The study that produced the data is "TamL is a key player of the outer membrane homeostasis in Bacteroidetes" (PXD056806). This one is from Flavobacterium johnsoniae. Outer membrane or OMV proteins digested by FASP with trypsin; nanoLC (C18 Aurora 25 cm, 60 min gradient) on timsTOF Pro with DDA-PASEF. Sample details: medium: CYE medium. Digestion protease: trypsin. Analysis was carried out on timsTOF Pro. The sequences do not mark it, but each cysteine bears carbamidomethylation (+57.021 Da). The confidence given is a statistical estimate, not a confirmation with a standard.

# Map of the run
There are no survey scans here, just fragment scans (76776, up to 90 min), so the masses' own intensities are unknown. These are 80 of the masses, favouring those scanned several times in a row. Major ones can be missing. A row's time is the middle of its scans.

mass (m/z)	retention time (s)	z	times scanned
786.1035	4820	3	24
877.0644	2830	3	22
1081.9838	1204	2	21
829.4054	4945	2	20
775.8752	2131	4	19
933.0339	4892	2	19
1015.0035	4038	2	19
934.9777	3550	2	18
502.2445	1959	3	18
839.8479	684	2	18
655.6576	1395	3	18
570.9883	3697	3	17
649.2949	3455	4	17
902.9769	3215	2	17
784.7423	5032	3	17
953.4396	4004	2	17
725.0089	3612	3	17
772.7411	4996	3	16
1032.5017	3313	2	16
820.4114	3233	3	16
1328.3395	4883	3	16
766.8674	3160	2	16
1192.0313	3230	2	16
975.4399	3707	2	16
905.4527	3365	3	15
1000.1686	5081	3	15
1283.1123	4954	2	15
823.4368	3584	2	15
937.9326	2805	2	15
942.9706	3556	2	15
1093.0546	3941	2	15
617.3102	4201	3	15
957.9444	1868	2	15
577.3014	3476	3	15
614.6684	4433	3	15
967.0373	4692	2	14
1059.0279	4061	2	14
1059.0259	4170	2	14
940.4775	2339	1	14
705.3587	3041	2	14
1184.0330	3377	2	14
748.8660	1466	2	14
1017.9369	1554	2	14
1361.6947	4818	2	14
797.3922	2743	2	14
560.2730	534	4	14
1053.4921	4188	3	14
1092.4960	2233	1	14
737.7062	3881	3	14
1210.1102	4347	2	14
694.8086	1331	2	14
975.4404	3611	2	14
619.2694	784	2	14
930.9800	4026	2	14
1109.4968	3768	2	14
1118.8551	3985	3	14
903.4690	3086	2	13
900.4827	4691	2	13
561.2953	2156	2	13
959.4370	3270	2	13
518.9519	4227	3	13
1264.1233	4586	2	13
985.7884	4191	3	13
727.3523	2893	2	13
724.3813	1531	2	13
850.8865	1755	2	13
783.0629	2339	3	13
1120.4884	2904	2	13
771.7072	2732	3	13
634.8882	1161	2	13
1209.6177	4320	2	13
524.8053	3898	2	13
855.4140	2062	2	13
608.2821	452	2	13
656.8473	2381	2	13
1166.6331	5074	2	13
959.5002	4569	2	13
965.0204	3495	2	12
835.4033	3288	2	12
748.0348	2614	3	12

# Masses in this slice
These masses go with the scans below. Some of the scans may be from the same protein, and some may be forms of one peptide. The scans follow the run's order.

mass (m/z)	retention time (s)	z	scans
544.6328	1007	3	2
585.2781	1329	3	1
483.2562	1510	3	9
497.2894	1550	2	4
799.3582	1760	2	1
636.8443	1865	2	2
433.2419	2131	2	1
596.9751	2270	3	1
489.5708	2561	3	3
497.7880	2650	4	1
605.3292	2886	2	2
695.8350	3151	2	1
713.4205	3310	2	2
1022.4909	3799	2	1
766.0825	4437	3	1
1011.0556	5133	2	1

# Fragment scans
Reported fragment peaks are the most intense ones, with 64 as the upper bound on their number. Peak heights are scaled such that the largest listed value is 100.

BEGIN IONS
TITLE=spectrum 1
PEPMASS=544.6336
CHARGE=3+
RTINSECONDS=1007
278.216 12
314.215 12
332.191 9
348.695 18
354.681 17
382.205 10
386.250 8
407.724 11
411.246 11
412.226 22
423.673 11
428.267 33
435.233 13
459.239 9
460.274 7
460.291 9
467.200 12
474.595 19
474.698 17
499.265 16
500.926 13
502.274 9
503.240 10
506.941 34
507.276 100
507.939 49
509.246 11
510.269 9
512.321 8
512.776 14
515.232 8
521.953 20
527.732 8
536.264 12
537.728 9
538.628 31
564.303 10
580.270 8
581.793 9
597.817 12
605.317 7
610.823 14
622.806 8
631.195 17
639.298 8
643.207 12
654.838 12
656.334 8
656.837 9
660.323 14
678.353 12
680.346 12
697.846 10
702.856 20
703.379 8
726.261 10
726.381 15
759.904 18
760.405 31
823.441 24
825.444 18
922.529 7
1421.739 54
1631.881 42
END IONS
Sequence: IPLNGQSVPHEQKGK, 99%
Matched peaks:
| m/z | ion |
|---|---|
| 412.226 | y7²⁺ |
| 460.291 | y4 |
| 506.941 | y14³⁺ |
| 510.269 | int. PLNGQ |
| 538.628 | precursor-H2O³⁺ |
| 597.817 | y11²⁺ |
| 654.838 | y12²⁺ |
| 702.856 | y13-NH3²⁺ |
| 726.381 | y6 |
| 759.904 | y14²⁺ |
| 760.405 | y14²⁺ 13C |
| 823.441 | y7 |
| 922.529 | y8 |
| 1421.739 | y13 |
| 1631.881 | precursor |

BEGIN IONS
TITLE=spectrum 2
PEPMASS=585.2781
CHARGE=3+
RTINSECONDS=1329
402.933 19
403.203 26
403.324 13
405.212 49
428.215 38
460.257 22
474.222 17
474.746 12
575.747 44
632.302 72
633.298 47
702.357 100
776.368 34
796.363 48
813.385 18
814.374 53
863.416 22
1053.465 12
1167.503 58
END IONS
Sequence: RTTTGDYEQDLAGGNR, 90%
Matched peaks:
| m/z | ion |
|---|---|
| 403.203 | y4 |
| 428.215 | int. QDLA |
| 460.257 | b4 |
| 575.747 | b10-NH3²⁺ |
| 632.302 | b6 |
| 702.357 | y7 |
| 813.385 | y8-NH3 |
| 1167.503 | b10 |

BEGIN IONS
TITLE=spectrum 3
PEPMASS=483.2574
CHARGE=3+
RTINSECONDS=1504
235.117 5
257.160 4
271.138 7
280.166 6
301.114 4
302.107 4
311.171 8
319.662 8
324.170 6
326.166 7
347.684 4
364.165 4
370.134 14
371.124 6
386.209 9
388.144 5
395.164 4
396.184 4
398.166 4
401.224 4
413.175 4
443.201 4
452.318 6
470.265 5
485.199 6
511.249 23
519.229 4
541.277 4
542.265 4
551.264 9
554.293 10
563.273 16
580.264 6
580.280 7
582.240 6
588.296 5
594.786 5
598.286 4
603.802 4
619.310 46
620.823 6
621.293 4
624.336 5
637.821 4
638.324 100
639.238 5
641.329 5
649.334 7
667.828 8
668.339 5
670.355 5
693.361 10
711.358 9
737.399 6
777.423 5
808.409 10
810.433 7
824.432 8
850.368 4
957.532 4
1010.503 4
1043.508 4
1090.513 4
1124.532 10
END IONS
Sequence: IPLN[Deamidated]GQSVPHEQK, 75%; or IPLNGQ[Deamidated]SVPHEQK, 20%
These differ only in where the modification sits.
Matched peaks for the leading candidate:
| m/z | ion |
|---|---|
| 235.117 | int. PH |
| 257.160 | y2-H2O |
| 271.138 | y4²⁺ |
| 301.114 | int. N[Deamidated]GQ |
| 319.662 | y5²⁺ |
| 386.209 | y3-H2O |
| 388.144 | int. N[Deamidated]GQS |
| 395.164 | int. HEQ |
| 511.249 | int. PLN[Deamidated]GQ |
| 541.277 | y4 |
| 619.310 | y11²⁺ |
| 621.293 | y5-NH3 |
| 624.336 | b6 |
| 638.324 | y5 |
| 667.828 | y12²⁺ |
| 693.361 | b7-H2O |
| 711.358 | b7 |
| 737.399 | y6 |
| 810.433 | b8 |
| 824.432 | y7 |
| 1124.532 | y10 |

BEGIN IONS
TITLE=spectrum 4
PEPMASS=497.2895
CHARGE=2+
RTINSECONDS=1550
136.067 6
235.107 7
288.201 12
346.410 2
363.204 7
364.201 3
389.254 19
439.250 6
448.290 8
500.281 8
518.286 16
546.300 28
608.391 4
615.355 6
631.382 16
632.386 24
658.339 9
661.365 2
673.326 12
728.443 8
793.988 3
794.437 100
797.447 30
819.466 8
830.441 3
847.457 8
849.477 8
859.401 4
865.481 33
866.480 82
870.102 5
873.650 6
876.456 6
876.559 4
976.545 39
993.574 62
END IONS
Sequence: KAYLETLR, 99%
Matched peaks:
| m/z | ion |
|---|---|
| 288.201 | y2 |
| 363.204 | b3 |
| 389.254 | y3 |
| 500.281 | y4-H2O |
| 518.286 | y4 |
| 631.382 | y5 |
| 794.437 | y6 |
| 819.466 | b7 |
| 847.457 | y7-H2O |
| 865.481 | y7 |
| 993.574 | precursor |

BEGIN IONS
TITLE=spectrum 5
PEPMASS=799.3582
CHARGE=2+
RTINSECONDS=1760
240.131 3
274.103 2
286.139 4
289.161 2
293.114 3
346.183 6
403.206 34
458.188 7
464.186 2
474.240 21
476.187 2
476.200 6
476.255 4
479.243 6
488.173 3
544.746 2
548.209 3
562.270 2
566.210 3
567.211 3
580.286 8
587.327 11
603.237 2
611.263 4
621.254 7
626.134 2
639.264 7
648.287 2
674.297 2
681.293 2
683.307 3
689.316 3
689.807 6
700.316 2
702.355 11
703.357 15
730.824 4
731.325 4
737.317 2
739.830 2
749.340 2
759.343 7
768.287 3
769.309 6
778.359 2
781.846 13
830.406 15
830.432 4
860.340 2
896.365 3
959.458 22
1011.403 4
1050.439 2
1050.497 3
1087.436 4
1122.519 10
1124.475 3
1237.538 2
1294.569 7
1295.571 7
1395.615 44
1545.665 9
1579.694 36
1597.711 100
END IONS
Relative to scan 2, this peptide measures about 156.11 Da lighter. The peaks in common include that scan's y4 and y7. Shifted by that mass: scan 2's b6 to 476.200 (b5 here).
Sequence: TTTGDYEQDLAGGNR, 99%
Matched peaks:
| m/z | ion |
|---|---|
| 274.103 | int. TGD |
| 286.139 | b3-H2O |
| 289.161 | y2 |
| 293.114 | int. YE |
| 346.183 | y3 |
| 403.206 | y4 |
| 458.188 | b5-H2O |
| 474.240 | y5 |
| 476.200 | b5 |
| 587.327 | y6 |
| 621.254 | b6-H2O |
| 639.264 | b6 |
| 702.355 | y7 |
| 739.830 | y14-H2O²⁺ |
| 830.406 | y8 |
| 896.365 | b8 |
| 959.458 | y9 |
| 1122.519 | y10 |
| 1124.475 | b10 |
| 1237.538 | y11 |
| 1294.569 | y12 |
| 1295.571 | y12 13C |
| 1395.615 | y13 |
| 1597.711 | precursor |

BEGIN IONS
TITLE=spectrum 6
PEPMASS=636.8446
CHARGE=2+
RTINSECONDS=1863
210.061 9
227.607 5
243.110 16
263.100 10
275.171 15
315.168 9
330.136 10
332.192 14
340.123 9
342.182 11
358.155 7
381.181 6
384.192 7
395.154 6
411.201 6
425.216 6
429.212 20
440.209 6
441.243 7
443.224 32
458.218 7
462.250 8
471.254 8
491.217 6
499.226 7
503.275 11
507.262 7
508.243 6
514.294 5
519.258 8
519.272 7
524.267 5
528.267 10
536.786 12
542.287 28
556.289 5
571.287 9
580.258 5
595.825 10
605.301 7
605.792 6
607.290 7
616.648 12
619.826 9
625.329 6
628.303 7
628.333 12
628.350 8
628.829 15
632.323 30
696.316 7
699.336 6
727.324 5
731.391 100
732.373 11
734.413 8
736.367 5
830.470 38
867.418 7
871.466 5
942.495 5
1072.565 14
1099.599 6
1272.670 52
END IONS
Sequence: LSNQVVEEVQK, 99%
Matched peaks:
| m/z | ion |
|---|---|
| 243.110 | int. NQ |
| 275.171 | y2 |
| 315.168 | b3 |
| 425.216 | b4-H2O |
| 441.243 | int. NQVV |
| 443.224 | b4 |
| 471.254 | y8-NH3²⁺ |
| 503.275 | y4 |
| 514.294 | a5 |
| 528.267 | y9-NH3²⁺ |
| 536.786 | y9²⁺ |
| 542.287 | b5 |
| 571.287 | y10-H2O²⁺ |
| 628.333 | precursor-NH3²⁺ |
| 632.323 | y5 |
| 731.391 | y6 |
| 830.470 | y7 |
| 1072.565 | y9 |
| 1272.670 | precursor |

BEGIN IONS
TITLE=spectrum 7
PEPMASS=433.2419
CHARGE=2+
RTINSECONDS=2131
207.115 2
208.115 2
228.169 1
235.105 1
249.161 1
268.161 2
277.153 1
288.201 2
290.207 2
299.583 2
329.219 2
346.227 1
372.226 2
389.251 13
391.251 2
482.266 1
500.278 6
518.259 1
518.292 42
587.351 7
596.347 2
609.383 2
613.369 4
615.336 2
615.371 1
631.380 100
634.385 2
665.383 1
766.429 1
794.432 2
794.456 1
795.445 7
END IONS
Against scan 4, this peptide measures about 128.10 Da lighter. The peaks in common include that scan's y2, y3, y4, y5 and y6. Moved by the same mass: that scan's b3 to 235.105 (b2 here).
Sequence: AYLETLR, 99%
Matched peaks:
| m/z | ion |
|---|---|
| 207.115 | a2 |
| 235.105 | b2 |
| 249.161 | int. YL-CO |
| 277.153 | int. YL |
| 288.201 | y2 |
| 372.226 | y3-NH3 |
| 389.251 | y3 |
| 500.278 | y4-H2O |
| 518.292 | y4 |
| 613.369 | y5-H2O |
| 631.380 | y5 |
| 794.432 | y6 |

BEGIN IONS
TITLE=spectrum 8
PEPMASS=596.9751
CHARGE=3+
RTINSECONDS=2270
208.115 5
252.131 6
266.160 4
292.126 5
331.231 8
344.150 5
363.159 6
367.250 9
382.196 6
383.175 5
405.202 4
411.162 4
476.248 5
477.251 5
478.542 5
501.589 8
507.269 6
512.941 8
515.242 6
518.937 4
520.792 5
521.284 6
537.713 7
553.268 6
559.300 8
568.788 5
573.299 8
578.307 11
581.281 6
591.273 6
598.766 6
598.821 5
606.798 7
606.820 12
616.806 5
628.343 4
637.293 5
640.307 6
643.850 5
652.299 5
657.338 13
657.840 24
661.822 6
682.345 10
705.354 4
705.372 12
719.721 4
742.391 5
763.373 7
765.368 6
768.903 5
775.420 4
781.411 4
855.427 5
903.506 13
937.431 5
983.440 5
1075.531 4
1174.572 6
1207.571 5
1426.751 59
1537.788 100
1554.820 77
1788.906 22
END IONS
Sequence: AYQLTGDHKTDLDAIK, 99%
Matched peaks:
| m/z | ion |
|---|---|
| 266.160 | int. HK |
| 331.231 | y3 |
| 363.159 | b3 |
| 411.162 | int. TGDH |
| 476.248 | b4 |
| 520.792 | y9²⁺ |
| 573.299 | y15³⁺ |
| 578.307 | y10²⁺ |
| 606.820 | y11²⁺ |
| 657.338 | y12²⁺ |
| 705.372 | y13-NH3²⁺ |
| 765.368 | b14²⁺ |
| 768.903 | y14-H2O²⁺ |
| 775.420 | y7 |
| 903.506 | y8 |
| 1426.751 | y13 |
| 1537.788 | y14-NH3 |
| 1554.820 | y14 |
| 1788.906 | precursor |

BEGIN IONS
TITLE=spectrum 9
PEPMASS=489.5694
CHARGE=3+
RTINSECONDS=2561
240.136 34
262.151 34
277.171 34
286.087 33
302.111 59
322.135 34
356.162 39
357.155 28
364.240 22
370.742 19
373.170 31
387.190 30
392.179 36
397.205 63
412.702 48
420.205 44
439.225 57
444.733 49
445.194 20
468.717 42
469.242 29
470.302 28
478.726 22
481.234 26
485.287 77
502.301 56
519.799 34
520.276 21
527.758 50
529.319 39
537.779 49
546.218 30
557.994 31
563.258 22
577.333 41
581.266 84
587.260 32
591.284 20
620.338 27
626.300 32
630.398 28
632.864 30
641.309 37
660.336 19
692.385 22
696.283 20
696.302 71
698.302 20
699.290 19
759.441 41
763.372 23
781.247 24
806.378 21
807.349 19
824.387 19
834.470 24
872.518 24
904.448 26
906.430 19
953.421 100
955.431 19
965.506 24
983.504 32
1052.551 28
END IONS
Sequence: WDLVEKDTMSSR, 99%
Matched peaks:
| m/z | ion |
|---|---|
| 262.151 | y2 |
| 302.111 | b2 |
| 373.170 | int. EKD |
| 412.702 | y7²⁺ |
| 468.717 | y8-NH3²⁺ |
| 563.258 | y5-H2O |
| 581.266 | y5 |
| 696.302 | y6 |
| 806.378 | y7-H2O |
| 807.349 | y7-NH3 |
| 824.387 | y7 |
| 953.421 | y8 |

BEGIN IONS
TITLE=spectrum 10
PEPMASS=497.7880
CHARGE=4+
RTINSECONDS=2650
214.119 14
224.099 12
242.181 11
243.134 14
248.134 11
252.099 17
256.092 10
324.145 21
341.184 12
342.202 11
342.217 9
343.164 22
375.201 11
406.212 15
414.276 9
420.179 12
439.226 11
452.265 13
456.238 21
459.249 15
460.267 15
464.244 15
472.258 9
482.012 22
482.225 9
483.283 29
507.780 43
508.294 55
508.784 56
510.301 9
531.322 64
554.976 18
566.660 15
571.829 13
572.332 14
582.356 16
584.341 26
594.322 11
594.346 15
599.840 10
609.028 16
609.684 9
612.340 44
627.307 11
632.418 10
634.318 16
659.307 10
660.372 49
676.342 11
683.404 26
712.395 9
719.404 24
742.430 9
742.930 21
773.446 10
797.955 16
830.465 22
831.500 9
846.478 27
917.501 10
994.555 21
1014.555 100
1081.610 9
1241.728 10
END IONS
Sequence: YKNVELVKPSGLELKDR, 99%
Matched peaks:
| m/z | ion |
|---|---|
| 342.202 | int. VEL |
| 406.212 | b3 |
| 452.265 | y12³⁺ |
| 459.249 | y8²⁺ |
| 507.780 | y9²⁺ |
| 531.322 | y4 |
| 571.829 | y10²⁺ |
| 572.332 | y10²⁺ 13C |
| 609.028 | y16³⁺ |
| 634.318 | b5 |
| 660.372 | y5 |
| 742.430 | y13²⁺ |
| 773.446 | y6 |
| 830.465 | y7 |
| 846.478 | b7 |
| 917.501 | y8 |
| 994.555 | precursor²⁺ |
| 1014.555 | y9 |
| 1241.728 | y11 |

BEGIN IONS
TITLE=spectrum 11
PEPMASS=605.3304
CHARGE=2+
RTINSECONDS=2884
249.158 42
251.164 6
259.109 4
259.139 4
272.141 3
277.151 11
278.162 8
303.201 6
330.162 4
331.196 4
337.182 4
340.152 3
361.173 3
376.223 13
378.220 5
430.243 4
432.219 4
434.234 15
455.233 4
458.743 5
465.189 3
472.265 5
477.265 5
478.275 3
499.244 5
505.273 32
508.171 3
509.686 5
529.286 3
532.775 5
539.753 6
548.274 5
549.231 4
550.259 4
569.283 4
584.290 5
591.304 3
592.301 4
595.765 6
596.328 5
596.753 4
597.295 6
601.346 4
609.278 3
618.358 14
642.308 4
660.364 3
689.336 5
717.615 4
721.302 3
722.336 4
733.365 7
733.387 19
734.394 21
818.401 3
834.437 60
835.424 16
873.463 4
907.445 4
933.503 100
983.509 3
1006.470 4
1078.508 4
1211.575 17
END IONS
Sequence: YIVTDIAGTTR, 99%
Matched peaks:
| m/z | ion |
|---|---|
| 249.158 | a2 |
| 259.139 | b2-H2O |
| 277.151 | b2 |
| 376.223 | b3 |
| 434.234 | y4 |
| 458.743 | y9-NH3²⁺ |
| 477.265 | b4 |
| 505.273 | y5 |
| 592.301 | b5 |
| 596.328 | precursor-H2O²⁺ |
| 618.358 | y6 |
| 733.387 | y7 |
| 834.437 | y8 |
| 933.503 | y9 |

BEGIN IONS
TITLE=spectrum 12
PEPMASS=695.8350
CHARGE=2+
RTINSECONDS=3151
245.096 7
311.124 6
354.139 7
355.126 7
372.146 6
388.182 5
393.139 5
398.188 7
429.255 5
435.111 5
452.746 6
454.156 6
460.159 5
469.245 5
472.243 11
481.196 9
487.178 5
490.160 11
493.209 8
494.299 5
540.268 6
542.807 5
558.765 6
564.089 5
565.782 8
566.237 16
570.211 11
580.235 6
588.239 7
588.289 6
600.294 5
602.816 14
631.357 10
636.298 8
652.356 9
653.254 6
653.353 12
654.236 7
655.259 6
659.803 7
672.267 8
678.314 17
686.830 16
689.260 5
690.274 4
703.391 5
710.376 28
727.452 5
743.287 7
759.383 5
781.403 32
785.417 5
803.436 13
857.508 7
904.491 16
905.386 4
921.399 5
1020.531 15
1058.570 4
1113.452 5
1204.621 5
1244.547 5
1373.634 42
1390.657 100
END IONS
Sequence: ENQDTTAHSFLK, 99%
Matched peaks:
| m/z | ion |
|---|---|
| 354.139 | b3-H2O |
| 355.126 | b3-NH3 |
| 372.146 | b3 |
| 452.746 | y8²⁺ |
| 487.178 | b4 |
| 494.299 | y4 |
| 565.782 | y10-NH3²⁺ |
| 566.237 | b10²⁺ |
| 570.211 | b5-H2O |
| 631.357 | y5 |
| 686.830 | precursor-H2O²⁺ |
| 743.287 | b7-NH3 |
| 785.417 | y7-H2O |
| 803.436 | y7 |
| 904.491 | y8 |
| 1113.452 | b10-H2O |
| 1244.547 | b11 |
| 1390.657 | precursor |

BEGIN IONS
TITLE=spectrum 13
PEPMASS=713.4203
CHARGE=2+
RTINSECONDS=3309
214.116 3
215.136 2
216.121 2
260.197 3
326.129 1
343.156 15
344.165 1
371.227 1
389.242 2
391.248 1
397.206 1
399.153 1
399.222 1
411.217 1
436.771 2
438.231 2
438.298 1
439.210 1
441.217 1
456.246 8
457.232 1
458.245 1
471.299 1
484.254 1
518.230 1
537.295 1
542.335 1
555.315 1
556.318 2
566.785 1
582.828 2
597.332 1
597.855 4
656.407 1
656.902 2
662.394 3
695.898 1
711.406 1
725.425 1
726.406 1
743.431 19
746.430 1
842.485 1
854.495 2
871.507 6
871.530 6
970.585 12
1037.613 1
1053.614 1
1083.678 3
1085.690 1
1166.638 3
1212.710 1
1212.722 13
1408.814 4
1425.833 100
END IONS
Sequence: NVELVKPSGLELK, 99%
Matched peaks:
| m/z | ion |
|---|---|
| 214.116 | b2 |
| 260.197 | y2 |
| 326.129 | b3-NH3 |
| 343.156 | b3 |
| 371.227 | y3-H2O |
| 389.242 | y3 |
| 438.231 | b4-H2O |
| 456.246 | b4 |
| 537.295 | b5-H2O |
| 542.335 | y10²⁺ |
| 555.315 | b5 |
| 597.855 | y11-H2O²⁺ |
| 656.407 | y12²⁺ |
| 725.425 | y7-H2O |
| 726.406 | y7-NH3 |
| 743.431 | y7 |
| 854.495 | y8-NH3 |
| 871.530 | y8 |
| 970.585 | y9 |
| 1037.613 | b10 |
| 1083.678 | y10 |
| 1166.638 | b11 |
| 1212.722 | y11 |
| 1425.833 | precursor |

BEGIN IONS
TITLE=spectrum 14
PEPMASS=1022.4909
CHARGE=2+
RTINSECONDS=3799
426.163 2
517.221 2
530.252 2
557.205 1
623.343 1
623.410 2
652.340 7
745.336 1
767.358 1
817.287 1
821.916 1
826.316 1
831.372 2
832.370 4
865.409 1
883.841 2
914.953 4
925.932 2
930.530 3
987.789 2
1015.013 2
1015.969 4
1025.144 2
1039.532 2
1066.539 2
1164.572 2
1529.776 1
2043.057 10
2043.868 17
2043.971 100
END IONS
Sequence: SEWNGKEFSVIDTGGYVR, 60%
Matched peaks:
| m/z | ion |
|---|---|
| 557.205 | b5-NH3 |
| 652.340 | y6 |
| 767.358 | y7 |
| 831.372 | b7 |
| 1066.539 | y10 |
| 2043.971 | precursor |

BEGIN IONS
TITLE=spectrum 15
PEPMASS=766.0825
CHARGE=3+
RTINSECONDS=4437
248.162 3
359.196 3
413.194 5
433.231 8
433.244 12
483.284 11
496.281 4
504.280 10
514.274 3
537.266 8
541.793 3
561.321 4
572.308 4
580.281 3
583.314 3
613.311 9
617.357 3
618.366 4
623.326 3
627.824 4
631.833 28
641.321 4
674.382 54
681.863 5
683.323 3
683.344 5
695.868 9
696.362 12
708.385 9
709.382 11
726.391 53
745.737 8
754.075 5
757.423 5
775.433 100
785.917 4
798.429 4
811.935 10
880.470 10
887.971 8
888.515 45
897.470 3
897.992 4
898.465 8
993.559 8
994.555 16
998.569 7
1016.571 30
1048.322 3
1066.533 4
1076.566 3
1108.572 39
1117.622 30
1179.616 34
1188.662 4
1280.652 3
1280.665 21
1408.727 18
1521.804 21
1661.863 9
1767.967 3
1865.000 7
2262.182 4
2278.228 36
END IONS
Sequence: FGAHVTLPGIDATQLTGLAGQTK, 99%
Matched peaks:
| m/z | ion |
|---|---|
| 248.162 | y2 |
| 359.196 | y3-NH3 |
| 413.194 | b4 |
| 433.244 | y4 |
| 504.280 | y5 |
| 613.311 | b6 |
| 617.357 | y6 |
| 631.833 | b13-H2O²⁺ |
| 674.382 | y7 |
| 695.868 | b14-H2O²⁺ |
| 696.362 | b14-NH3²⁺ |
| 708.385 | b7-H2O |
| 726.391 | b7 |
| 757.423 | y8-H2O |
| 775.433 | y8 |
| 785.917 | y16²⁺ |
| 811.935 | b16²⁺ |
| 880.470 | b9 |
| 887.971 | b18-H2O²⁺ |
| 888.515 | y9 |
| 993.559 | b10 |
| 998.569 | y10-H2O |
| 1016.571 | y10 |
| 1108.572 | b11 |
| 1117.622 | y11 |
| 1179.616 | b12 |
| 1188.662 | y12 |
| 1280.665 | b13 |
| 1408.727 | b14 |
| 1521.804 | b15 |
| 1661.863 | b17-H2O |
| 1767.967 | y18-NH3 |

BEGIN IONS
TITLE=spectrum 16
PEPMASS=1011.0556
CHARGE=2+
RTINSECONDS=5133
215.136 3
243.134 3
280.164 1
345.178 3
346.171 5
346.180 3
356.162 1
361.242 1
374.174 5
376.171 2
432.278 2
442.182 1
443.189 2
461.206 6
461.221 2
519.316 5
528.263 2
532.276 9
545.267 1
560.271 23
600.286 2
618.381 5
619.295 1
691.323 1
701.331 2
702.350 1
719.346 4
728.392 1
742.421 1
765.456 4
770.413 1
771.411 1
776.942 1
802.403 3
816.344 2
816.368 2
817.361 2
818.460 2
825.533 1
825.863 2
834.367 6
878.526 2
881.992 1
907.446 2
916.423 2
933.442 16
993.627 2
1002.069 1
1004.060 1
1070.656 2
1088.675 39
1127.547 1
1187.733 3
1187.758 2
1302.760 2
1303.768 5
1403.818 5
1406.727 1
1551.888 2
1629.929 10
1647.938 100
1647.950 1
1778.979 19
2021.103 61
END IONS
Sequence: ELMPFTDVPILFVSALTK, 99%
Matched peaks:
| m/z | ion |
|---|---|
| 215.136 | a2 |
| 243.134 | b2 |
| 346.180 | a3 |
| 356.162 | b3-H2O |
| 361.242 | y3 |
| 374.174 | b3 |
| 376.171 | int. MPF |
| 432.278 | y4 |
| 461.206 | int. PFTD |
| 519.316 | y5 |
| 560.271 | int. PFTDV |
| 600.286 | b5-H2O |
| 618.381 | y6 |
| 701.331 | b6-H2O |
| 719.346 | b6 |
| 765.456 | y7 |
| 816.368 | b7-H2O |
| 834.367 | b7 |
| 878.526 | y8 |
| 933.442 | b8 |
| 1002.069 | precursor-H2O²⁺ |
| 1070.656 | y10-H2O |
| 1088.675 | y10 |
| 1187.733 | y11 |
| 1302.760 | y12 |
| 1403.818 | y13 |
| 1629.929 | y15-H2O |
| 1647.938 | y15 |
| 1778.979 | y16 |
| 2021.103 | precursor |

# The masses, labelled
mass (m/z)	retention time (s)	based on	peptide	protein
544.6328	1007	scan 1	IPLNGQSVPHEQKGK	rpsE
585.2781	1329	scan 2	RTTTGDYEQDLAGGNR	secY
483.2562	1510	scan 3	IPLN[Deamidated]GQSVPHEQK (site uncertain)	rpsE
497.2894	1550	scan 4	KAYLETLR	Chromosome segregation protein (A0A1M5PDV7)
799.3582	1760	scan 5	TTTGDYEQDLAGGNR	secY
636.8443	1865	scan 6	LSNQVVEEVQK	Chromosome partitioning protein (A0A1M7DNX8)
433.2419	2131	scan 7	AYLETLR	Chromosome segregation protein (A0A1M5PDV7)
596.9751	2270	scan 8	AYQLTGDHKTDLDAIK	Chromosome segregation protein (A0A1M5PDV7)
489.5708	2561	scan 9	WDLVEKDTMSSR	der
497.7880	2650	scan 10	YKNVELVKPSGLELKDR	rpsE
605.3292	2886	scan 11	YIVTDIAGTTR	der
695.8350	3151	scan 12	ENQDTTAHSFLK	Uracil phosphoribosyltransferase (A0A1M6PUK5)
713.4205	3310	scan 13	NVELVKPSGLELK	rpsE
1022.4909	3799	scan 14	SEWNGKEFSVIDTGGYVR (uncertain)	der, if the peptide is right
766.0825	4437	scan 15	FGAHVTLPGIDATQLTGLAGQTK	secY
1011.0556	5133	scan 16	ELMPFTDVPILFVSALTK	der

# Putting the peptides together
- Scans 1, 3, 10 and 13: 4 peptides of Small ribosomal subunit protein uS5 (rpsE, A0A1J7BX65). These scans cover residues 4-20 and 80-94 of its 173 residues.
- Scans 2, 5 and 15: 3 peptides of Protein translocase subunit SecY (secY, A0A1M7D911). These scans cover residues 33-55 and 251-266 of its 448 residues.
- Scans 4, 7 and 8: 3 peptides of Chromosome segregation protein (SAMN05444388_105335, A0A1M5PDV7). These scans cover residues 503-526 of its 659 residues.
- Scans 9, 11 and 16: 3 peptides of GTPase Der (der, A5FIR0). These scans cover residues 203-213, 298-309 and 318-335 of its 437 residues. Scan 14 may belong here too.